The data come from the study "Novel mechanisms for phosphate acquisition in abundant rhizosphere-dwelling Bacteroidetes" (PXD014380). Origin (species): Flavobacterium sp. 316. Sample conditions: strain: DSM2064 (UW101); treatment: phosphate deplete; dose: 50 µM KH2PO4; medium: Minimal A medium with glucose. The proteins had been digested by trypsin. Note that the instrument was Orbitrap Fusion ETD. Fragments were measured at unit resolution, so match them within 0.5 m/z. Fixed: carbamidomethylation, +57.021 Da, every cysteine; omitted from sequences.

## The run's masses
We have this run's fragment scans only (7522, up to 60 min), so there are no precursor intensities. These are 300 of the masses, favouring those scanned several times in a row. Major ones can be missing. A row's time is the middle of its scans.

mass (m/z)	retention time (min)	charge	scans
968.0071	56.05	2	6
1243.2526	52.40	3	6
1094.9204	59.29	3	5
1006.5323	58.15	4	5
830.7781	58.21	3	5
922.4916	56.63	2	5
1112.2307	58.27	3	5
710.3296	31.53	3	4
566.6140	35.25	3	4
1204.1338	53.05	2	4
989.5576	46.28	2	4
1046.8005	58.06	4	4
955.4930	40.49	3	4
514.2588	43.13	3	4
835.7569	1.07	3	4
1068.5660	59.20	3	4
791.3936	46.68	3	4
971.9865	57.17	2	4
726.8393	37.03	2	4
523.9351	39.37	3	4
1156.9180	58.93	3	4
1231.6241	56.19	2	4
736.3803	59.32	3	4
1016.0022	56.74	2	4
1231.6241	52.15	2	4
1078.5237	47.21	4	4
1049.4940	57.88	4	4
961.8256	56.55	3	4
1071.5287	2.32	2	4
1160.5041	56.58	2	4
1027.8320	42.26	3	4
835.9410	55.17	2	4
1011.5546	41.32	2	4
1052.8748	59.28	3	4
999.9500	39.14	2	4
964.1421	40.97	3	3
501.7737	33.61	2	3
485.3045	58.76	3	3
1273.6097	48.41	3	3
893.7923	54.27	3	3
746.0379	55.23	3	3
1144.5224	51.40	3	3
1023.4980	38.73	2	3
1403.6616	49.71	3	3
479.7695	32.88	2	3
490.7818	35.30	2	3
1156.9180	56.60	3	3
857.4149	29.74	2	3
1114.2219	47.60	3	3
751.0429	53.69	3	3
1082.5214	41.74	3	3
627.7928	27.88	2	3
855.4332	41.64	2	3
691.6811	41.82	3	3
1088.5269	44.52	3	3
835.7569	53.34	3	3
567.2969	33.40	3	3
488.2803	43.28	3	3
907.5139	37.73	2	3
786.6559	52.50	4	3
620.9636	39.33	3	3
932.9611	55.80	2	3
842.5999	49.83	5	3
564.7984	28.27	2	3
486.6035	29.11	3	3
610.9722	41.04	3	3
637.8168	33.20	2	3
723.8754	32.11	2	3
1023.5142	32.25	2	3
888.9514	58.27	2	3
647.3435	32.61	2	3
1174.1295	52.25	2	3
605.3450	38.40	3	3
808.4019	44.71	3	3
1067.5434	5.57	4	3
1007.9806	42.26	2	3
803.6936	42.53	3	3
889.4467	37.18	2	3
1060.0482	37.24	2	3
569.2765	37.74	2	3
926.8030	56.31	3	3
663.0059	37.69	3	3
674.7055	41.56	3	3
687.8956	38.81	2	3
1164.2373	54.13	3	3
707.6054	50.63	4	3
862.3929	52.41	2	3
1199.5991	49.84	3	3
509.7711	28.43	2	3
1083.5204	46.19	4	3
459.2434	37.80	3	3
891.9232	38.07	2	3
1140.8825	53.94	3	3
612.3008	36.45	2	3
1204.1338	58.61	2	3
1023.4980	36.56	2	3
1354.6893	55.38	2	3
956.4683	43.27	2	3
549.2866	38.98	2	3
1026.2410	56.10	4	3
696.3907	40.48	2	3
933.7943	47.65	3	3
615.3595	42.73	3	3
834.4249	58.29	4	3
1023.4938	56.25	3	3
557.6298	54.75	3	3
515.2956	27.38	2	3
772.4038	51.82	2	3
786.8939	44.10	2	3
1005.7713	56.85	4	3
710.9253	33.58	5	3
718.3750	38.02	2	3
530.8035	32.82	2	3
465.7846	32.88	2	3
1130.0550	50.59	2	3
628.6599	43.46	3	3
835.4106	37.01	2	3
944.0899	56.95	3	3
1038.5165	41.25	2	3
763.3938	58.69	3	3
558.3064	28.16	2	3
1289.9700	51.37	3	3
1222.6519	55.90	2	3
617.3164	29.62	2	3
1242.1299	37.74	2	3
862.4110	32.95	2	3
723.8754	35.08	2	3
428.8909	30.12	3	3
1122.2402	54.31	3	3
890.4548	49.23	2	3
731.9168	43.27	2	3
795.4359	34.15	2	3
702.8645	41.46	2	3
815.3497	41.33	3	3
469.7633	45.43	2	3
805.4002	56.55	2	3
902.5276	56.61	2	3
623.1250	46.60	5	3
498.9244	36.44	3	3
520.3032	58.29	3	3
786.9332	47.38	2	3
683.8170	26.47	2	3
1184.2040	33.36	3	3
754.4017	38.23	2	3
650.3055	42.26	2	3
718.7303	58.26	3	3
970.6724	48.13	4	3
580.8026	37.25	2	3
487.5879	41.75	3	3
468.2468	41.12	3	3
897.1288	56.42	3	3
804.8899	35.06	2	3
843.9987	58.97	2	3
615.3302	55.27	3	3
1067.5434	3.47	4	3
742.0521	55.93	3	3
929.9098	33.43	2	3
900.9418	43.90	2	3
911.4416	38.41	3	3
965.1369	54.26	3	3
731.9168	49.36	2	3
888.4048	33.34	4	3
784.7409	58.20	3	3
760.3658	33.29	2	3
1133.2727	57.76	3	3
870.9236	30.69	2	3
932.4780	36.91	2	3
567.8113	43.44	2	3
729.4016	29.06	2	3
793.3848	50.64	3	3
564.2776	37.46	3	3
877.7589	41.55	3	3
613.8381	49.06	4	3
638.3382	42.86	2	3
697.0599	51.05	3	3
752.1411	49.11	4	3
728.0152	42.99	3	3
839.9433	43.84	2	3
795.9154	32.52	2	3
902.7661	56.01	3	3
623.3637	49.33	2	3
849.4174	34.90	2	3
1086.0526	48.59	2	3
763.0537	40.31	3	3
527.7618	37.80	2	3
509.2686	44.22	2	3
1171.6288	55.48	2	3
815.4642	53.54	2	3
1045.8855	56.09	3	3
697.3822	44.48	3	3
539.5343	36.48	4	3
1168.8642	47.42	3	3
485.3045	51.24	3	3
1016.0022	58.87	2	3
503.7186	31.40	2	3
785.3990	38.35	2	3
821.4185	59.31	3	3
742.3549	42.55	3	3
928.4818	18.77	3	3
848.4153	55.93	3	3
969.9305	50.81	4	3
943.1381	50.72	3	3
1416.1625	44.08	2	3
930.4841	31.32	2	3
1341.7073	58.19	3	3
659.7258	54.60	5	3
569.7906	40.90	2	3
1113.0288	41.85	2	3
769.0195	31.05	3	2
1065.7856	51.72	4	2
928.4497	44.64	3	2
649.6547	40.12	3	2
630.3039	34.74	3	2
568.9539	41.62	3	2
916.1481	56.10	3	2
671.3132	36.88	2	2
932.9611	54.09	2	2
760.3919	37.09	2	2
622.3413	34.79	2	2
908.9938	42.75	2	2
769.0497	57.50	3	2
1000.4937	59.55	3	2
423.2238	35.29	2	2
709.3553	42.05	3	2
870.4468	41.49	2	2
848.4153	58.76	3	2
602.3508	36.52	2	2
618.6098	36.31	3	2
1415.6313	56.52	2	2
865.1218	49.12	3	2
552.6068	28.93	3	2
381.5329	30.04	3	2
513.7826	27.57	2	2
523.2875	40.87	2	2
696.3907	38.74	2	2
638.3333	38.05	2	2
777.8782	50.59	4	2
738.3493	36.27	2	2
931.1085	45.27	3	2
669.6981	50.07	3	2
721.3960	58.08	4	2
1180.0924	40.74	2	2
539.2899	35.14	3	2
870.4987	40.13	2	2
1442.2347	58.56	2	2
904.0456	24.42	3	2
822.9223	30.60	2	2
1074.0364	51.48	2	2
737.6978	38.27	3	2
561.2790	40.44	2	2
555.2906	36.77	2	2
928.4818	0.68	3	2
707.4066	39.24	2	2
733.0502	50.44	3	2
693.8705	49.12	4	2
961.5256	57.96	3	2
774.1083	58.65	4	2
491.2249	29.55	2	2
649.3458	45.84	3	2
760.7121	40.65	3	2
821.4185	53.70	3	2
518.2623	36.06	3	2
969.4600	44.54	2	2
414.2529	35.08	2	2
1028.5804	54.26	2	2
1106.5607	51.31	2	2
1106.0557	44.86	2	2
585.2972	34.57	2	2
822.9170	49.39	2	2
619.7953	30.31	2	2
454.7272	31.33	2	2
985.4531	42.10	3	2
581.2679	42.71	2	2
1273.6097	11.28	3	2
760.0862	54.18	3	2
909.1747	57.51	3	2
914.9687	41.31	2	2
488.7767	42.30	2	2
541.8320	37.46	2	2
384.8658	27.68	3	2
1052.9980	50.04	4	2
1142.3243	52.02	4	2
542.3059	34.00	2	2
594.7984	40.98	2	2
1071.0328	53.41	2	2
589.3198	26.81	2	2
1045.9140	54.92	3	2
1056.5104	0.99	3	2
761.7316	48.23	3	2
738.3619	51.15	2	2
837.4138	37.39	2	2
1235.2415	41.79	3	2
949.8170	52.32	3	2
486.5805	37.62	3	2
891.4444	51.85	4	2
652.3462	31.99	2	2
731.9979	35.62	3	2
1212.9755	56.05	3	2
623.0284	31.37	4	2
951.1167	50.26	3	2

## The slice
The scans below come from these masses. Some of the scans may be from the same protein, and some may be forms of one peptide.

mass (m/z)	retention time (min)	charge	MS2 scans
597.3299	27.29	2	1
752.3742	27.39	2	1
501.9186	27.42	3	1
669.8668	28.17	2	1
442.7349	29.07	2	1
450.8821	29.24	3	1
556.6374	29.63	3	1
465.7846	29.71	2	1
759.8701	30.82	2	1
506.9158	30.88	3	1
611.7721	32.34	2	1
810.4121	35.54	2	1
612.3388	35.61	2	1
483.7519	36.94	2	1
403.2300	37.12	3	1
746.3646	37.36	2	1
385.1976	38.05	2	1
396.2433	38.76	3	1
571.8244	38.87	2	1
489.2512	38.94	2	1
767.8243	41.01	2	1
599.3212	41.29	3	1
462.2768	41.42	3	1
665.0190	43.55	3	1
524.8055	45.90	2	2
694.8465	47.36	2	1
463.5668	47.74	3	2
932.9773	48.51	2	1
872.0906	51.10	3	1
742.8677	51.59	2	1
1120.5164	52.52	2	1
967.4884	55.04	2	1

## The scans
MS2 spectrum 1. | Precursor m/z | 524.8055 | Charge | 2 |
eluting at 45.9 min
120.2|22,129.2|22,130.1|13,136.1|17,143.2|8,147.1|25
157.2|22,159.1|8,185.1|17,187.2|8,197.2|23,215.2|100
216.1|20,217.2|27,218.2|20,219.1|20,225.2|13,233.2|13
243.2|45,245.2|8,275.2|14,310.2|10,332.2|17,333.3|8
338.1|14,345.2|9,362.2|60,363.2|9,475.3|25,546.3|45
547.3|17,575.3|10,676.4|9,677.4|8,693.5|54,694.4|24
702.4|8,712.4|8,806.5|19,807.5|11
Peak assignments: 120.2 imm(F) | 129.2 y1-H2O | 147.1 y1 | 215.2 a2 | 225.2 b2-H2O | 243.2 b2 | 275.2 y2 | 338.1 b3-H2O | 345.2 y3-NH3 | 362.2 y3 | 363.2 y3 13C | 475.3 y4 | 546.3 y5 | 547.3 y5 13C | 676.4 y6-NH3 | 693.5 y6 | 694.4 y6 13C | 806.5 y7 | 807.5 y7 13C
Sequences that fit:
  ELIFAISQK, 0.99
From: RagB/SusD domain protein (NU08_3361, A0A444VVA3, Flavobacterium anhuiense)

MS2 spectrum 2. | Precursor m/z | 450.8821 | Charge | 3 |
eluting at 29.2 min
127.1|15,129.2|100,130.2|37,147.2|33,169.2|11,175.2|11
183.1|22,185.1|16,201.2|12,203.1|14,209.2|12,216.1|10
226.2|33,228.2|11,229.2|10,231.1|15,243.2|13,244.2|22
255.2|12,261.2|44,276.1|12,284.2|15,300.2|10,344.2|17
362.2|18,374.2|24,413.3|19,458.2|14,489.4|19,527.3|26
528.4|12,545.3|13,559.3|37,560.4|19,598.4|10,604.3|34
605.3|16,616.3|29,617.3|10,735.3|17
Peak assignments: 129.2 y1-H2O | 147.2 y1 | 169.2 b2-NH3 | 201.2 b4^2 | 243.2 y2-H2O | 244.2 y2-NH3 | 261.2 y2 | 300.2 b3 | 374.2 y3 | 458.2 b5 | 489.4 b10^2 or y4 | 604.3 y5 | 605.3 y5 13C
Sequences that fit:
  KGNTGAAM[Oxidation]DDLNK, 0.99
From: RagB/SusD domain protein (NU08_3361, A0A444VVA3, Flavobacterium anhuiense)

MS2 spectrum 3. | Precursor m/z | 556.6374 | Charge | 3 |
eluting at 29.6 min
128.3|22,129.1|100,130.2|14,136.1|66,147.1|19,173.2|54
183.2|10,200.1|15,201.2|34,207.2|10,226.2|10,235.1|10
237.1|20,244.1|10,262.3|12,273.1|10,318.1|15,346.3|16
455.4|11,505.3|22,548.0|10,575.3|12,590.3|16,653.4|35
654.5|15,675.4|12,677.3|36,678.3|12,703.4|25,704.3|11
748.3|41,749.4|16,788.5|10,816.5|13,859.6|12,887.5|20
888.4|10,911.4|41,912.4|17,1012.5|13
Peak assignments: 129.1 y1-H2O | 147.1 y1 | 244.1 y2-NH3 | 318.1 y3 | 455.4 y4 | 505.3 a4 | 548.0 b10-H2O^2 | 590.3 b5 | 653.4 y6 | 654.5 y6 13C | 675.4 a6 | 703.4 b6 | 816.5 b7 | 887.5 b8 | 888.4 b8 13C
Sequences that fit:
  FRDNGLLAKPTHGNK, 0.99
From: ornithine aminotransferase (SAMN02927916_2659, A0ABY0LT65, Flavobacterium anhuiense)

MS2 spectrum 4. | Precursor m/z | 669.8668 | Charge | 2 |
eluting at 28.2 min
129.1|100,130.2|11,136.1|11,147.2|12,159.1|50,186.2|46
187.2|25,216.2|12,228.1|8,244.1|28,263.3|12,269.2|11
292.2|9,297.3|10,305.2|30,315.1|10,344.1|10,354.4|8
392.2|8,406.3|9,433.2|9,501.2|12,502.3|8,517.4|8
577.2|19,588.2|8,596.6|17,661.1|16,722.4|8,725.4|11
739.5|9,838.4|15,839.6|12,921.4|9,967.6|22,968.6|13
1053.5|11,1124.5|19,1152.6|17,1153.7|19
Peak assignments: 129.1 y1-H2O | 136.1 imm(Y) | 147.2 y1 | 159.1 a2 | 216.2 a3 | 244.1 b3 | 305.2 y3 | 344.1 a4 | 433.2 y4 | 501.2 b5 | 577.2 y10^2 | 661.1 precursor-H2O^2 | 725.4 y6 | 838.4 y7 | 967.6 y8 | 968.6 y8 13C | 1152.6 y10
Sequences that fit:
  SVGKEIEYKGTK, 0.99
From: Aspartate-semialdehyde dehydrogenase (asd, A0A444W2M9, Flavobacterium anhuiense)

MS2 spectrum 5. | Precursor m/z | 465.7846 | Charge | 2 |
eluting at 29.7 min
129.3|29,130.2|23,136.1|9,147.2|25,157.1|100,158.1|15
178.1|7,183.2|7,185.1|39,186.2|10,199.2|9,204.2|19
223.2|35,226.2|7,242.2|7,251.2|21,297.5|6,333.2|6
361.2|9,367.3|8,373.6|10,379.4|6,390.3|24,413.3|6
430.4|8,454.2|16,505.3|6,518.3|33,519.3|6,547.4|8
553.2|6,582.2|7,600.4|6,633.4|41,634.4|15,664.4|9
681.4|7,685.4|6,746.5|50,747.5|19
Peak assignments: 147.2 y1 | 157.1 a2 | 185.1 b2 | 333.2 y3 | 390.3 y4 | 413.3 b4 | 430.4 y8^2 | 518.3 y5 | 519.3 y5 13C | 633.4 y6 | 634.4 y6 13C | 685.4 b7 | 746.5 y7 | 747.5 y7 13C
Sequences that fit:
  ALIDKGSVK, 0.99
From: Iron complex transport system substrate-binding protein (SAMN02927916_3866, A0ABY0M0V8, Flavobacterium anhuiense)

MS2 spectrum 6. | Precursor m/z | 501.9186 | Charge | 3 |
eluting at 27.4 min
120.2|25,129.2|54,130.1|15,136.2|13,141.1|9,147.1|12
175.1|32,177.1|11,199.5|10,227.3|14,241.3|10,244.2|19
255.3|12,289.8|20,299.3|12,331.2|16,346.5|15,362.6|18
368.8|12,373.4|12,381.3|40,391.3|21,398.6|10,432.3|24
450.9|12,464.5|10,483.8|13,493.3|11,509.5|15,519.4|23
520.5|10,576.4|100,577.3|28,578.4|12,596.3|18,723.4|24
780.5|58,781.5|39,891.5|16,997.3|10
Peak assignments: 120.2 imm(F) | 175.1 y1 | 244.2 b2 | 255.3 b4^2 | 331.2 y3 | 362.6 b6^2 or y7^2 | 381.3 b3 | 432.3 y4 | 493.3 b9^2 | 519.4 y5 | 520.5 y5 13C | 576.4 y6 | 577.3 y6 13C | 596.3 b5 | 723.4 y7 | 780.5 y8 | 891.5 y9-NH3
Sequences that fit:
  SRHQSQGFGSTGVR, 0.99
From: Mycothiol S-conjugate amidase (mca, A0AAC9D506, Flavobacterium anhuiense)

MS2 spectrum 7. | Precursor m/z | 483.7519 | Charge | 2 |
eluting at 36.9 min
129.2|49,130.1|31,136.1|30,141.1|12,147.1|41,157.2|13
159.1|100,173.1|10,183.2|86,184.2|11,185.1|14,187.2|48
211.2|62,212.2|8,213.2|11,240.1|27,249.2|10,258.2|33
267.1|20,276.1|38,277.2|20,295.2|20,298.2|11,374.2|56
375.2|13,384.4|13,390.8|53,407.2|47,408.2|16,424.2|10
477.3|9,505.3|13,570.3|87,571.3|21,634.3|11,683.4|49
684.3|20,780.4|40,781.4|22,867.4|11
Peak assignments: 129.2 y1-H2O | 136.1 imm(Y) | 147.1 y1 | 159.1 a2 | 187.2 b2 | 258.2 y2-H2O | 267.1 b3-NH3 | 276.1 y2 | 390.8 y6^2 | 407.2 y3 | 408.2 y3 13C | 570.3 y4 | 571.3 y4 13C | 683.4 y5 | 684.3 y5 13C | 780.4 y6 | 781.4 y6 13C | 867.4 y7
Sequences that fit:
  VSPLYMEK, 0.99
From: RagB/SusD domain protein (NU08_3361, A0A444VVA3, Flavobacterium anhuiense)

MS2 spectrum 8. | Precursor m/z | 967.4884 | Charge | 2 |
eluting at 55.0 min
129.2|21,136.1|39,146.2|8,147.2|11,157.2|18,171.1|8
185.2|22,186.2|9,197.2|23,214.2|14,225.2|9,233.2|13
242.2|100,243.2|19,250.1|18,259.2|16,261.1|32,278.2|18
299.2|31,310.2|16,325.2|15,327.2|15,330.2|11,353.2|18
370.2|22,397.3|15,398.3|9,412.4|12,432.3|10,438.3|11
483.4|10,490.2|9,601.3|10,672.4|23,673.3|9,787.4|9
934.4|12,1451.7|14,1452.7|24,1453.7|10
Peak assignments: 129.2 b2 or y1-H2O | 136.1 imm(Y) | 147.2 y1 | 214.2 a3 | 242.2 b3 | 310.2 y2 | 353.2 b4-NH3 | 370.2 b4 | 397.3 y3 | 483.4 b5 | 601.3 y5 | 672.4 y6 | 673.3 y6 13C | 787.4 y7 | 934.4 y8 | 1451.7 y13
Sequences that fit:
  GALQLPSYGLFDAGFSYK, 0.99
From: Ferric enterobactin receptor (pfeA_3, A0AAC9CZC4, Flavobacterium anhuiense)

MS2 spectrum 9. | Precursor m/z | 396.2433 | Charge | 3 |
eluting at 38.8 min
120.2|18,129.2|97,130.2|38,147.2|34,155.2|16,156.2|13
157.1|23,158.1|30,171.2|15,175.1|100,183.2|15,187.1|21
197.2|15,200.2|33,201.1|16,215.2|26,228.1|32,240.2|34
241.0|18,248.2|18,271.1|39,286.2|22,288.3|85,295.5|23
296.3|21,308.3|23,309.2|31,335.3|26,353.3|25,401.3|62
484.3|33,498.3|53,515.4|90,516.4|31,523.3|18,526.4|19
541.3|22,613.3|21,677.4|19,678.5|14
Peak assignments: 157.1 y1-H2O | 158.1 y1-NH3 | 175.1 y1 | 240.2 b2-H2O | 288.3 y2 | 353.3 b3-H2O or y9^3 | 401.3 y3 | 515.4 y4 | 516.4 y4 13C | 541.3 b5-H2O
Sequences that fit:
  EKLTSLNIIR, 0.99
From: Uridine phosphorylase (NU08_2254, A0A444VYV0, Flavobacterium anhuiense)

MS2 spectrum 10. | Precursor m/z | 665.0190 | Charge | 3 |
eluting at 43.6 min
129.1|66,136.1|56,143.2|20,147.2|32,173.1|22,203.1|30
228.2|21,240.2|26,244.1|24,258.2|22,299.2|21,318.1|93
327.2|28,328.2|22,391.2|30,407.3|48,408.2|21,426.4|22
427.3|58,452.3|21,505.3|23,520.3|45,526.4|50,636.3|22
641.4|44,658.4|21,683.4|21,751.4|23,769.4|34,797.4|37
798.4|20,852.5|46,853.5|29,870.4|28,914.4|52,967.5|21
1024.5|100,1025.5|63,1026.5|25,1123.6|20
Peak assignments: no ion series assigned
Sequences that fit: unidentified

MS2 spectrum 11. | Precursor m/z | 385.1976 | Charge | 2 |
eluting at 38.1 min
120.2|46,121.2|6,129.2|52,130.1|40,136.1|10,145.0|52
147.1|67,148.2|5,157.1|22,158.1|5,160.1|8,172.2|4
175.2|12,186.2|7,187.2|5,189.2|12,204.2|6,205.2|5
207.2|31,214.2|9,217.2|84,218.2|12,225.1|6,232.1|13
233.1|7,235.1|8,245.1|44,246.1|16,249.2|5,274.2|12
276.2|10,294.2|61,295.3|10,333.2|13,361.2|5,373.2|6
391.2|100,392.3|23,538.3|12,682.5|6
Peak assignments: 120.2 imm(F) | 129.2 y1-H2O | 145.0 b2 | 147.1 y1 | 204.2 a3 | 214.2 b3-H2O | 232.1 b3 | 276.2 y2-H2O | 294.2 y2 | 361.2 b4-H2O | 373.2 y3-H2O | 391.2 y3 | 392.3 y3 13C | 538.3 y4 | 682.5 y6
Sequences that fit:
  SGSFPFK, 0.99
From: Dihydrolipoyl dehydrogenase (SAMN02927916_1780, A0ABY0LPA3, Flavobacterium anhuiense)

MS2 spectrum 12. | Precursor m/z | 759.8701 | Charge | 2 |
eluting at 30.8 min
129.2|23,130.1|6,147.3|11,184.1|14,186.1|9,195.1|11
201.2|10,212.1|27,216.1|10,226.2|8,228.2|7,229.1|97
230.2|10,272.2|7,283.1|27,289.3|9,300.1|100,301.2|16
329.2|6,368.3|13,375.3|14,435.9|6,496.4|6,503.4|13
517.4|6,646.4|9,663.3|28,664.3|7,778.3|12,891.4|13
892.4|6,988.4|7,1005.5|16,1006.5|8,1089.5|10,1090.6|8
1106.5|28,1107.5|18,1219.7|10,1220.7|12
Peak assignments: 129.2 y1-H2O | 147.3 y1 | 201.2 a2 | 212.1 b2-NH3 | 229.1 b2 | 272.2 a3 | 283.1 b3-NH3 | 300.1 b3 | 375.3 y3 | 496.4 b5-H2O | 503.4 y4 | 663.3 y5 | 664.3 y5 13C | 778.3 y6 | 891.4 y7 | 892.4 y7 13C | 1005.5 y8 | 1006.5 y8 13C | 1089.5 y9-NH3 | 1090.6 y9-NH3 13C | 1106.5 y9 | 1107.5 y9 13C | 1219.7 y10
Sequences that fit:
  NNALTNLDCKNNK, 0.99
From: Por secretion system C-terminal sorting domain-containing protein (SAMN02927916_0729, A0ABY0L9C1, Flavobacterium anhuiense)

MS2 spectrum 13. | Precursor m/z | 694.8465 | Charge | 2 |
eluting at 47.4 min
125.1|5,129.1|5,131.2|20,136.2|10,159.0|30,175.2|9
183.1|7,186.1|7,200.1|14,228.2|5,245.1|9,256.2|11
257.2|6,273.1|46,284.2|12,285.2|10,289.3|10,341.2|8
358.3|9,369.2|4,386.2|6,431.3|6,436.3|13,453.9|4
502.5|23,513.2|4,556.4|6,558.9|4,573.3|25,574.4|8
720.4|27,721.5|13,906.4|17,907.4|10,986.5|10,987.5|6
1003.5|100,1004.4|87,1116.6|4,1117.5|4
Peak assignments: 131.2 a2 | 175.2 y1 | 245.1 a3 | 256.2 b3-NH3 | 273.1 b3 | 289.3 y2 | 358.3 a4 | 369.2 b4-NH3 | 386.2 b4 | 436.3 y3 | 453.9 y6^2 | 502.5 y7^2 | 556.4 y4-NH3 | 558.9 y8^2 | 573.3 y4 | 574.4 y4 13C | 720.4 y5 | 721.5 y5 13C | 906.4 y6 | 907.4 y6 13C | 986.5 y7-NH3 | 987.5 y7-NH3 13C | 1003.5 y7 | 1116.6 y8
Sequences that fit:
  SANLPWFHFNR, 0.99
From: RagB/SusD domain protein (NU08_3361, A0A444VVA3, Flavobacterium anhuiense)

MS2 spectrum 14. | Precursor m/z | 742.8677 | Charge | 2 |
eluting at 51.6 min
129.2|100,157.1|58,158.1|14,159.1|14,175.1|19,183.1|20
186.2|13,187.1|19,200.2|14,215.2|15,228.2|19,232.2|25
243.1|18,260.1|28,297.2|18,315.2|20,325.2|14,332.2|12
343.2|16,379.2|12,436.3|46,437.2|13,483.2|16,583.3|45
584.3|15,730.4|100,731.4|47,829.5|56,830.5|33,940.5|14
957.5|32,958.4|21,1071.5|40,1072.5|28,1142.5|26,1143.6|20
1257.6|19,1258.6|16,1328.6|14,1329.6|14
Peak assignments: 157.1 y1-H2O | 175.1 y1 | 215.2 y2-NH3 | 232.2 y2 | 379.2 y3 | 436.3 y4 | 437.2 y4 13C | 583.3 y5 | 584.3 y5 13C | 730.4 y6 | 731.4 y6 13C | 829.5 y7 | 830.5 y7 13C | 940.5 y8-NH3 | 957.5 y8 | 958.4 y8 13C | 1071.5 y9 | 1072.5 y9 13C
Sequences that fit:
  GLADGNQVFFGFGR, 0.99
From: a variant or close relative of Ferric enterobactin receptor (pfeA_3, A0AAC9CZC4, Flavobacterium anhuiense)

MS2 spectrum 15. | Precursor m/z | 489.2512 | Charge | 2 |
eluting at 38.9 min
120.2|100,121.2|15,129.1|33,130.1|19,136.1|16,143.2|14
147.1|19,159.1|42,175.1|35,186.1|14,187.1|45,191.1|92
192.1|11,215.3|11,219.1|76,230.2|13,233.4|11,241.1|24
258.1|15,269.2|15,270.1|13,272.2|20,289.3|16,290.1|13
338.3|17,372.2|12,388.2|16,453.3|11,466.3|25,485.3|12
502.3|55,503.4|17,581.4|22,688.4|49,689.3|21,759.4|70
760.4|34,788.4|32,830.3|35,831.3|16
Peak assignments: 159.1 imm(W) | 175.1 y1 | 191.1 a2 | 219.1 b2 | 272.2 b3-H2O or y2-NH3 | 289.3 y2 | 290.1 b3 | 388.2 y3 | 502.3 y4 | 503.4 y4 13C | 688.4 y5 | 759.4 y6 | 760.4 y6 13C | 830.3 y7 | 831.3 y7 13C
Sequences that fit:
  FAAWNVNR, 0.99
From: Outer membrane receptor proteins, mostly Fe transport (BB050_01758, A0AAC9D1C6, Flavobacterium anhuiense)

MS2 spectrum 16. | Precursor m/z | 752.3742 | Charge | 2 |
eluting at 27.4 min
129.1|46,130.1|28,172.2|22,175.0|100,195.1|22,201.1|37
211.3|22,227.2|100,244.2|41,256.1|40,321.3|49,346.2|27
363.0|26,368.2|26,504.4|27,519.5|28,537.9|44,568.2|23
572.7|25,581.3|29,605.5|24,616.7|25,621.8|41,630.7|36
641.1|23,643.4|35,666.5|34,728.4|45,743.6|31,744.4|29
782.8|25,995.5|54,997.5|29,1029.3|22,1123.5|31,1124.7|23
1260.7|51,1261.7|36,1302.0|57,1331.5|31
Peak assignments: 175.0 y1 | 227.2 b2-NH3 | 244.2 b2 | 568.2 a5 | 630.7 y12^2 | 743.6 precursor-H2O^2 | 995.5 y10 | 1123.5 y11 | 1124.7 y11 13C | 1260.7 y12 | 1261.7 y12 13C
Sequences that fit:
  SRHQSQGFGSTGVR, 0.90
From: Mycothiol S-conjugate amidase (mca, A0AAC9D506, Flavobacterium anhuiense)

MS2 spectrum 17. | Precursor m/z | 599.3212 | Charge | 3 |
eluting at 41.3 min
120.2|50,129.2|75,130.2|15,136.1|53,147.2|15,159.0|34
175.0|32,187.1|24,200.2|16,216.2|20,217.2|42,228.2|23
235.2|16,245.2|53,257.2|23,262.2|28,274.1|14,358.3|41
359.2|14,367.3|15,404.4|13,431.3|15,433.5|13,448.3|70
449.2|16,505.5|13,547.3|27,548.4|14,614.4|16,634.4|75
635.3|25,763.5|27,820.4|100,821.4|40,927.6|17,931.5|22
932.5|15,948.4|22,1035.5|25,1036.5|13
Peak assignments: 120.2 imm(F) | 136.1 b2^2 | 159.0 imm(W) | 175.0 y1 | 245.2 y2-NH3 | 262.2 y2 | 274.1 y4^2 | 431.3 y3-NH3 | 448.3 y3 | 449.2 y3 13C | 547.3 y4 | 614.4 b5 | 634.4 y5 | 635.3 y5 13C | 763.5 y6 or y13^2 | 820.4 y7 | 821.4 y7 13C | 931.5 y8-NH3 | 932.5 y8-NH3 13C | 948.4 y8 | 1035.5 y9 | 1036.5 y9 13C
Sequences that fit:
  KK[Methyl]PFVFSQGESVWSR, 0.80
From: Aminopeptidase N (NU08_1148, A0A444W3V1, Flavobacterium anhuiense), if the peptide is right

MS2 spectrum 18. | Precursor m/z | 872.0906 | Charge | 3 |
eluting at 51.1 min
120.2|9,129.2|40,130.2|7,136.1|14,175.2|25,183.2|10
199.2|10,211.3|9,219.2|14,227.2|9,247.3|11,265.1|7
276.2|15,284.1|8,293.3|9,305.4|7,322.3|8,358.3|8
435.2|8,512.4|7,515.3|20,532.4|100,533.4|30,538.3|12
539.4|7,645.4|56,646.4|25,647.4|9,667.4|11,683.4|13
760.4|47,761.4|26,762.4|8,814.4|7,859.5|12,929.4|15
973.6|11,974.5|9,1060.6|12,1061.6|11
Peak assignments: 120.2 imm(F) | 136.1 imm(Y) | 175.2 y1 | 219.2 a2 | 247.3 b2 | 322.3 y2 | 358.3 b3-NH3 | 435.2 y3 | 515.3 y4-NH3 | 532.4 y4 | 533.4 y4 13C | 538.3 b4 | 645.4 y5 | 646.4 y5 13C | 667.4 b5 | 683.4 b12-H2O^2 | 760.4 y6 | 761.4 y6 13C | 814.4 b6 | 859.5 y7 | 929.4 b7 | 973.6 y8 | 1060.6 y9
Sequences that fit:
  VFKYEFDPEGGNGNSNVDIPLFR, 0.99
From: RagB/SusD domain protein (NU08_3361, A0A444VVA3, Flavobacterium anhuiense)

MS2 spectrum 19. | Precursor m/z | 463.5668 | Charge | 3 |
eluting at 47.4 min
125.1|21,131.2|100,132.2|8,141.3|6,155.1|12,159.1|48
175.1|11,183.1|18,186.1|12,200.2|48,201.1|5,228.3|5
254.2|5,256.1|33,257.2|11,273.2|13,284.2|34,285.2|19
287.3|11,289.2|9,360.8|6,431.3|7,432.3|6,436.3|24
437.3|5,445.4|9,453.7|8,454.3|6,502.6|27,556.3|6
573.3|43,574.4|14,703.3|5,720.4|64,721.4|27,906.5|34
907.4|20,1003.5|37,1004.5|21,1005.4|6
The same neutral mass as scan 13, at another charge and at about the same time. Recurring here: scan 13's y2, y3, y4, y5, y6, y6^2, y7 and y7^2.
Peak assignments: 131.2 a2 | 175.1 y1 | 256.1 b3-NH3 | 273.2 b3 | 287.3 y4^2 | 289.2 y2 | 360.8 y5^2 | 436.3 y3 | 437.3 y3 13C | 445.4 y6-NH3^2 | 453.7 y6^2 | 502.6 y7^2 | 556.3 y4-NH3 | 573.3 y4 | 574.4 y4 13C | 703.3 y5-NH3 | 720.4 y5 | 721.4 y5 13C | 906.5 y6 | 907.4 y6 13C | 1003.5 y7 | 1004.5 y7 13C
Sequences that fit:
  SANLPWFHFNR, 0.99
From: RagB/SusD domain protein (NU08_3361, A0A444VVA3, Flavobacterium anhuiense)

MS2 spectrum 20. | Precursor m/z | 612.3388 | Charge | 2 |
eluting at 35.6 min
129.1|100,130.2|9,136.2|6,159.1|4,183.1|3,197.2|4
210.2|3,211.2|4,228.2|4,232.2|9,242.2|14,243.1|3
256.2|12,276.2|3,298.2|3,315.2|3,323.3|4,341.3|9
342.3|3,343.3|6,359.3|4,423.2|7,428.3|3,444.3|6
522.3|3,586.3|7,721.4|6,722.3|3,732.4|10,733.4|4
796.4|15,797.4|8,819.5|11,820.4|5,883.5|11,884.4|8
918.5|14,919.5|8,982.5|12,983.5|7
Peak assignments: 129.1 y1-H2O | 136.2 imm(Y) | 242.2 b2 | 276.2 y2 | 323.3 b3-H2O | 341.3 b3 | 423.2 y3 | 428.3 b4 | 586.3 y4 | 796.4 y6 | 797.4 y6 13C | 883.5 y7 | 884.4 y7 13C | 982.5 y8 | 983.5 y8 13C
Sequences that fit:
  IKVSPLYM[Oxidation]EK, 0.99
From: RagB/SusD domain protein (NU08_3361, A0A444VVA3, Flavobacterium anhuiense)

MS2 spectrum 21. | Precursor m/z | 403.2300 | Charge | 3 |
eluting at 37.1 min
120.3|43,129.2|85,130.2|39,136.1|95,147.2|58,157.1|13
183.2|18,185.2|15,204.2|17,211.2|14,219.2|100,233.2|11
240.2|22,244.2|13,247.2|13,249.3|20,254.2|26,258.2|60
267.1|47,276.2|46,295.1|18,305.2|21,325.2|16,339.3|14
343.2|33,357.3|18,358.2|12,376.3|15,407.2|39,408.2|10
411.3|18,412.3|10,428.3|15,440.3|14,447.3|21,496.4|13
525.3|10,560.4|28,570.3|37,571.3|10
Against scan 20, this peptide measures about 15.99 Da lighter. Recurring here: scan 20's b4 and y2. Moved by the same mass: that scan's y3 to 407.2, y4 to 570.3.
Peak assignments: 129.2 y1-H2O | 136.1 imm(Y) | 147.2 y1 | 204.2 y3^2 | 254.2 b5-H2O^2 | 276.2 y2 | 407.2 y3 | 408.2 y3 13C | 411.3 b4-NH3 | 428.3 b4 | 525.3 b5 | 570.3 y4 | 571.3 y4 13C
Sequences that fit:
  IKVSPLYMEK, 0.99
From: RagB/SusD domain protein (NU08_3361, A0A444VVA3, Flavobacterium anhuiense)

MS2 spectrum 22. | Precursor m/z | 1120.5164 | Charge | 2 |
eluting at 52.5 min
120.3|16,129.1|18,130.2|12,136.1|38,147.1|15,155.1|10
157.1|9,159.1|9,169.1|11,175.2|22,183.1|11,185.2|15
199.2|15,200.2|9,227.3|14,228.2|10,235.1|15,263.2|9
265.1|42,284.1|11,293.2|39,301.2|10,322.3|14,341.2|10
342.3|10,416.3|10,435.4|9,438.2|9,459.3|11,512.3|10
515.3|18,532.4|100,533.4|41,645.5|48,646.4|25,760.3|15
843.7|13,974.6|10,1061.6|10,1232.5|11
Against scan 18, this peptide measures about 374.23 Da lighter. Shared peaks include that scan's y1, y2, y3, y4 and y5. Shifted by that mass: scan 18's b5 to 293.2 (b2 here).
Peak assignments: 120.3 imm(F) | 175.2 y1 | 265.1 a2 | 293.2 b2 | 322.3 y2 | 435.4 y3 | 515.3 y4-NH3 | 532.4 y4 | 533.4 y4 13C | 645.5 y5 | 646.4 y5 13C | 843.7 y16^2 | 974.6 y18^2
Sequences that fit:
  YEFDPEGGNGNSNVDIPLFR, 0.90
From: RagB/SusD domain protein (NU08_3361, A0A444VVA3, Flavobacterium anhuiense)

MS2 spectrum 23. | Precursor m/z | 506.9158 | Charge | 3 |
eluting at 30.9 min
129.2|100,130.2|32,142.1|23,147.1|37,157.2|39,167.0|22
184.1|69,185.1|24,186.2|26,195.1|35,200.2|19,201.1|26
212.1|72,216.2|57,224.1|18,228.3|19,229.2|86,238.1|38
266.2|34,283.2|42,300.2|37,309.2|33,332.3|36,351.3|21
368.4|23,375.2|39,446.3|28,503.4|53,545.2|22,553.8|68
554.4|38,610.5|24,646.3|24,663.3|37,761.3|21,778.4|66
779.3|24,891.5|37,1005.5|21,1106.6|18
The same neutral mass as scan 12, in a different charge state and at about the same time. The peaks in common include that scan's b3, y1, y3, y5, y6, y7, y8 and y9.
Peak assignments: 129.2 y1-H2O | 147.1 y1 | 201.1 a2 | 212.1 b2-NH3 | 229.2 b2 | 283.2 b3-NH3 | 300.2 b3 | 332.3 y5^2 | 375.2 y3 | 446.3 y7^2 | 503.4 y4 or y8^2 | 553.8 y9^2 | 610.5 y10^2 | 646.3 y5-NH3 or y11^2 | 663.3 y5 | 778.4 y6 | 779.3 y6 13C | 891.5 y7 | 1005.5 y8 | 1106.6 y9
Sequences that fit:
  NNALTNLDCKNNK, 0.99
From: Por secretion system C-terminal sorting domain-containing protein (SAMN02927916_0729, A0ABY0L9C1, Flavobacterium anhuiense)

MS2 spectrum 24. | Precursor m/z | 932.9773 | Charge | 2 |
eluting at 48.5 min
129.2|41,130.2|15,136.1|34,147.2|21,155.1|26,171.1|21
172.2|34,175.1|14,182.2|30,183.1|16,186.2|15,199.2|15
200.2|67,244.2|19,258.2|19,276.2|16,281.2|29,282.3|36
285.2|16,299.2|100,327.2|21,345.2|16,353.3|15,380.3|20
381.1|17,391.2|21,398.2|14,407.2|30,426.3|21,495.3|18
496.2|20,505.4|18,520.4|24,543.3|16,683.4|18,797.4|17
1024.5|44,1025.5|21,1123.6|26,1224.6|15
Peak assignments: no ion series assigned
Sequences that fit: not identified

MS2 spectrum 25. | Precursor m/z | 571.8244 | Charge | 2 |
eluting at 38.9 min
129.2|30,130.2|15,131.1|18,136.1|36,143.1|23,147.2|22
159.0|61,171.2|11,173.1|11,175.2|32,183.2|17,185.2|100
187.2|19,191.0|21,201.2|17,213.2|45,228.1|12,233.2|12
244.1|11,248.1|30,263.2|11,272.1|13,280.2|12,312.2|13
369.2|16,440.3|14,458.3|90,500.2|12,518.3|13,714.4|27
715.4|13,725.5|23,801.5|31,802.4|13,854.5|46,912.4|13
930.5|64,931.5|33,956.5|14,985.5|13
Peak assignments: 175.2 y1 | 185.2 a2 | 213.2 b2 | 500.2 y4-H2O | 518.3 y4 | 714.4 y6 | 715.4 y6 13C | 801.5 y7 | 802.4 y7 13C | 912.4 y8-H2O | 930.5 y8 | 931.5 y8 13C
Sequences that fit:
  VIESPVTIER, 0.65
  VLESPVTIER, 0.30
The sequence fits with Ile and with Leu.
From: Outer membrane receptor proteins, mostly Fe transport (BB050_01758, A0AAC9D1C6, Flavobacterium anhuiense)

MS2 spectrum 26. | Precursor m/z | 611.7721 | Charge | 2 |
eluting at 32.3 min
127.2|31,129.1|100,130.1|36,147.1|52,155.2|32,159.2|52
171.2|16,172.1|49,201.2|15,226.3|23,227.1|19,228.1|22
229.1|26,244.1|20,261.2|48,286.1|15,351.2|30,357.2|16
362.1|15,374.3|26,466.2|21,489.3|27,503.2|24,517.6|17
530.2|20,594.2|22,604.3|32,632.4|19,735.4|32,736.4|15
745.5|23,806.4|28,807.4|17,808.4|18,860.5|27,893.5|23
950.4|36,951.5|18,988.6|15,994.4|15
Against scan 2, this peptide measures about 128.09 Da lighter. The peaks in common include scan 2's y1, y2, y3 and y5. Shifted by that mass: scan 2's b3 to 172.1 (b2 here).
Peak assignments: 129.1 y1-H2O | 147.1 y1 | 172.1 b2 | 244.1 y2-NH3 | 261.2 y2 | 357.2 y3-NH3 | 374.3 y3 | 489.3 y4 | 604.3 y5 | 893.5 y8 | 950.4 y9 | 951.5 y9 13C
Sequences that fit:
  GNTGAAM[Oxidation]DDLNK, 0.99
From: RagB/SusD domain protein (NU08_3361, A0A444VVA3, Flavobacterium anhuiense)

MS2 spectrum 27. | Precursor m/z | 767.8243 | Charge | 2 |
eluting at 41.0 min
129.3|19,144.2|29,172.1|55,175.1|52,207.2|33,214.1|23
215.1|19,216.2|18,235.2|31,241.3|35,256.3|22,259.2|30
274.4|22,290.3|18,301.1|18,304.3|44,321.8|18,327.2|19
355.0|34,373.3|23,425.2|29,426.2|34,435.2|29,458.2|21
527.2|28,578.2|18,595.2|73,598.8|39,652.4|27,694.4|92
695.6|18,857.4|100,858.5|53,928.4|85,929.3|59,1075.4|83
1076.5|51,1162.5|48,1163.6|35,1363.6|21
Peak assignments: 144.2 a2 | 172.1 b2 | 175.1 y1 | 259.2 b3 | 304.3 y2 | 373.3 b4 | 435.2 y3 | 578.2 y4-NH3 | 595.2 y4 | 694.4 y5 | 695.6 y5 13C | 857.4 y6 | 858.5 y6 13C | 928.4 y7 | 929.3 y7 13C | 1075.4 y8 | 1076.5 y8 13C | 1162.5 y9 | 1163.6 y9 13C | 1363.6 y11
Sequences that fit:
  NGSNSFAYVCMER, 0.99
From: RagB/SusD domain protein (NU08_3361, A0A444VVA3, Flavobacterium anhuiense)

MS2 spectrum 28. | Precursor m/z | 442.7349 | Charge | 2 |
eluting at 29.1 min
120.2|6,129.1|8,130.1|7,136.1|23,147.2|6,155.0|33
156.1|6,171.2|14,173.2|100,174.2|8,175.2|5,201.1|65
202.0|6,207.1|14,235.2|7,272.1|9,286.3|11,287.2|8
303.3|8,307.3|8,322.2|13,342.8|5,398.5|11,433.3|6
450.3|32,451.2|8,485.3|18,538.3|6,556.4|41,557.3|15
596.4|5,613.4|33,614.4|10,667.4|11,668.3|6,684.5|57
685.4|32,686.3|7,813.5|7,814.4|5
Peak assignments: 120.2 imm(F) | 129.1 y1-H2O | 136.1 imm(Y) | 147.2 y1 | 173.2 a2 | 201.1 b2 | 272.1 b3 | 286.3 y2-NH3 | 303.3 y2 | 307.3 y4^2 | 342.8 y5^2 | 398.5 y6-H2O^2 | 433.3 y3-NH3 | 450.3 y3 | 451.2 y3 13C | 596.4 y4-NH3 | 613.4 y4 | 614.4 y4 13C | 667.4 y5-NH3 | 668.3 y5-NH3 13C | 684.5 y5 | 685.4 y5 13C | 813.5 y6
Sequences that fit:
  AEAYFRK, 0.99
From: RagB/SusD domain protein (NU08_3361, A0A444VVA3, Flavobacterium anhuiense)

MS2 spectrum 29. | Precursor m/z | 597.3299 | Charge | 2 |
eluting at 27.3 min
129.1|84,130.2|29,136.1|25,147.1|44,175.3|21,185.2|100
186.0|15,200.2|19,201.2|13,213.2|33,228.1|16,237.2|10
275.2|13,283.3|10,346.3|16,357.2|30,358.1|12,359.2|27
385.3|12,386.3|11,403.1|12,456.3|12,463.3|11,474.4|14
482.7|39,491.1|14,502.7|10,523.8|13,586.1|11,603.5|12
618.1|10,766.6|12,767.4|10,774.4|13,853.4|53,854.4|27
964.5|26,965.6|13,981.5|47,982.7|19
Peak assignments: no ion series assigned
Sequences that fit: no reliable match

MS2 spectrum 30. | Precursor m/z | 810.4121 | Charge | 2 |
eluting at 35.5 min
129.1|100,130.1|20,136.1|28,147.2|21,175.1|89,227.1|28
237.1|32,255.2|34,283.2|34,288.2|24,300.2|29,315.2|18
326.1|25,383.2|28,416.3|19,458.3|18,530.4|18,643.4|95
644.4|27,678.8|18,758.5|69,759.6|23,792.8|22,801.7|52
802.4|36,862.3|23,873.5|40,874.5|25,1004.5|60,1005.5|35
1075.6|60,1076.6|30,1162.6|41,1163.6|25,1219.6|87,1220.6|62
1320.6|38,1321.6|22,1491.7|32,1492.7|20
Compared with scan 2, this peptide measures about 269.19 Da heavier. Recurring here: scan 2's b3 and b5. Shifted by that mass: scan 2's y1 to 416.3 (y3 here), y2 to 530.4 (y4 here), y3 to 643.4 (y5 here), y5 to 873.5 (y7 here).
Peak assignments: 175.1 y1 | 283.2 b3-NH3 | 288.2 y2 | 300.2 b3 | 383.2 b4-H2O | 416.3 y3 | 458.3 b5 | 530.4 y4 | 643.4 y5 | 644.4 y5 13C | 758.5 y6 | 759.6 y6 13C | 801.7 precursor-H2O^2 | 862.3 b9 | 873.5 y7 | 874.5 y7 13C | 1162.6 y10 | 1163.6 y10 13C | 1219.6 y11 | 1220.6 y11 13C | 1320.6 y12 | 1321.6 y12 13C | 1491.7 y14 | 1492.7 y14 13C
Sequences that fit:
  KGNTGAAM[Oxidation]DDLNKLR, 0.99
From: RagB/SusD domain protein (NU08_3361, A0A444VVA3, Flavobacterium anhuiense)

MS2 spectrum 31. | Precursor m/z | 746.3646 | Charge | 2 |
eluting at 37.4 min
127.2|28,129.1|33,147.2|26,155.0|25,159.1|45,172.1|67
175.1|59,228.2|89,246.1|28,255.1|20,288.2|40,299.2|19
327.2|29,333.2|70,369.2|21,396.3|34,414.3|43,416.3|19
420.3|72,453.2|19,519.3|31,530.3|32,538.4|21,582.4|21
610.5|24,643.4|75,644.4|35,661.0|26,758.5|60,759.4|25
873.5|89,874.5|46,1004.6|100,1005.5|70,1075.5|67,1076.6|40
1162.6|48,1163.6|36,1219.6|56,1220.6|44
Against scan 30, the neutral mass is about 128.10 Da lighter. Recurring here: that scan's y2, y3, y4, y5, y6, y7, y10 and y11. Shifted by that mass: that scan's b3 to 172.1 (b2 here).
Peak assignments: 155.0 b2-NH3 | 172.1 b2 | 175.1 y1 | 255.1 b3-H2O | 288.2 y2 | 416.3 y3 | 530.3 y4 | 610.5 y11^2 | 643.4 y5 | 644.4 y5 13C | 661.0 y12^2 | 758.5 y6 | 759.4 y6 13C | 873.5 y7 | 874.5 y7 13C | 1162.6 y10 | 1163.6 y10 13C | 1219.6 y11 | 1220.6 y11 13C
Sequences that fit:
  GNTGAAM[Oxidation]DDLNKLR, 0.99
From: RagB/SusD domain protein (NU08_3361, A0A444VVA3, Flavobacterium anhuiense)

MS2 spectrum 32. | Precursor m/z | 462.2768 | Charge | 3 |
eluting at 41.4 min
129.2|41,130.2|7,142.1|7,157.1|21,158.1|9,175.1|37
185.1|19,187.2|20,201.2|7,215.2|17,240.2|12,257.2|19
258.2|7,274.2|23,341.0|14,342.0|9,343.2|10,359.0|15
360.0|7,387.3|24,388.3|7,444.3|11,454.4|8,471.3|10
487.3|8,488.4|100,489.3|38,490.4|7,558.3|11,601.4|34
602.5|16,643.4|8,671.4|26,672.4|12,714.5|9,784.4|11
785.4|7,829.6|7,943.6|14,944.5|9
Peak assignments: no ion series assigned
Sequences that fit: no peptide assigned

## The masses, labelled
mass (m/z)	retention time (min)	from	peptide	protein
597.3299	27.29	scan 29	unknown	-
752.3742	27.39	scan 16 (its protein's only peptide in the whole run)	SRHQSQGFGSTGVR	mca (rests on one peptide)
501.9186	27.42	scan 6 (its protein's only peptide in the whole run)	SRHQSQGFGSTGVR	mca (rests on one peptide)
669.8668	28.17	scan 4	SVGKEIEYKGTK	asd
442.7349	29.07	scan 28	AEAYFRK	RagB/SusD domain protein (A0A444VVA3)
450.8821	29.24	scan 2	KGNTGAAM[Oxidation]DDLNK	RagB/SusD domain protein (A0A444VVA3)
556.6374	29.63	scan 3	FRDNGLLAKPTHGNK	ornithine aminotransferase (A0ABY0LT65)
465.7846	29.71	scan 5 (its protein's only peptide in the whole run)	ALIDKGSVK	Iron complex transport system substrate-binding protein (A0ABY0M0V8) (rests on one peptide)
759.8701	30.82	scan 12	NNALTNLDCKNNK	Por secretion system C-terminal sorting domain-containing protein (A0ABY0L9C1)
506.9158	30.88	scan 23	NNALTNLDCKNNK	Por secretion system C-terminal sorting domain-containing protein (A0ABY0L9C1)
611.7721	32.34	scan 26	GNTGAAM[Oxidation]DDLNK	RagB/SusD domain protein (A0A444VVA3)
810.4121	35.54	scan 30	KGNTGAAM[Oxidation]DDLNKLR	RagB/SusD domain protein (A0A444VVA3)
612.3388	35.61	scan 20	IKVSPLYM[Oxidation]EK	RagB/SusD domain protein (A0A444VVA3)
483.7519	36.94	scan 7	VSPLYMEK	RagB/SusD domain protein (A0A444VVA3)
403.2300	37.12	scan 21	IKVSPLYMEK	RagB/SusD domain protein (A0A444VVA3)
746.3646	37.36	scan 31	GNTGAAM[Oxidation]DDLNKLR	RagB/SusD domain protein (A0A444VVA3)
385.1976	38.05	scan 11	SGSFPFK	Dihydrolipoyl dehydrogenase (A0ABY0LPA3)
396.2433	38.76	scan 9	EKLTSLNIIR	Uridine phosphorylase (A0A444VYV0)
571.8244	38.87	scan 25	VIESPVTIER (I or L uncertain)	Outer membrane receptor proteins, mostly Fe transport (A0AAC9D1C6)
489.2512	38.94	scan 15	FAAWNVNR	Outer membrane receptor proteins, mostly Fe transport (A0AAC9D1C6)
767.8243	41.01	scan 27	NGSNSFAYVCMER	RagB/SusD domain protein (A0A444VVA3)
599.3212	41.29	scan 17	KK[Methyl]PFVFSQGESVWSR (uncertain)	Aminopeptidase N (A0A444W3V1), if the peptide is right
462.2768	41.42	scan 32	unknown	-
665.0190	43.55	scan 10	unknown	-
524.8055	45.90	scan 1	ELIFAISQK	RagB/SusD domain protein (A0A444VVA3)
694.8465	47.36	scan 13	SANLPWFHFNR	RagB/SusD domain protein (A0A444VVA3)
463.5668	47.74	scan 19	SANLPWFHFNR	RagB/SusD domain protein (A0A444VVA3)
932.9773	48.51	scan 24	unknown	-
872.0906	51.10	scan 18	VFKYEFDPEGGNGNSNVDIPLFR	RagB/SusD domain protein (A0A444VVA3)
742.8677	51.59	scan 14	GLADGNQVFFGFGR	a variant or close relative of Ferric enterobactin receptor (A0AAC9CZC4)
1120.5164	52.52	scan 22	YEFDPEGGNGNSNVDIPLFR	RagB/SusD domain protein (A0A444VVA3)
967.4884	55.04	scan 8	GALQLPSYGLFDAGFSYK	Ferric enterobactin receptor (A0AAC9CZC4)

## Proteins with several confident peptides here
- Scans 1, 2, 7, 13, 18, 19, 20, 21, 22, 26, 27, 28, 30 and 31: 12 peptides of RagB/SusD domain protein (NU08_3361, A0A444VVA3, Flavobacterium anhuiense). These scans cover residues 286-294, 300-312, 375-385, 410-419, 452-474 and 483-503 of its 589 residues.
- Scans 8 and 14: 2 peptides of Ferric enterobactin receptor (pfeA_3, A0AAC9CZC4, Flavobacterium anhuiense) or of its close relatives.
- Scans 15 and 25: 2 peptides of Outer membrane receptor proteins, mostly Fe transport (BB050_01758, A0AAC9D1C6, Flavobacterium anhuiense). These scans cover residues 113-122 and 417-424 of its 929 residues.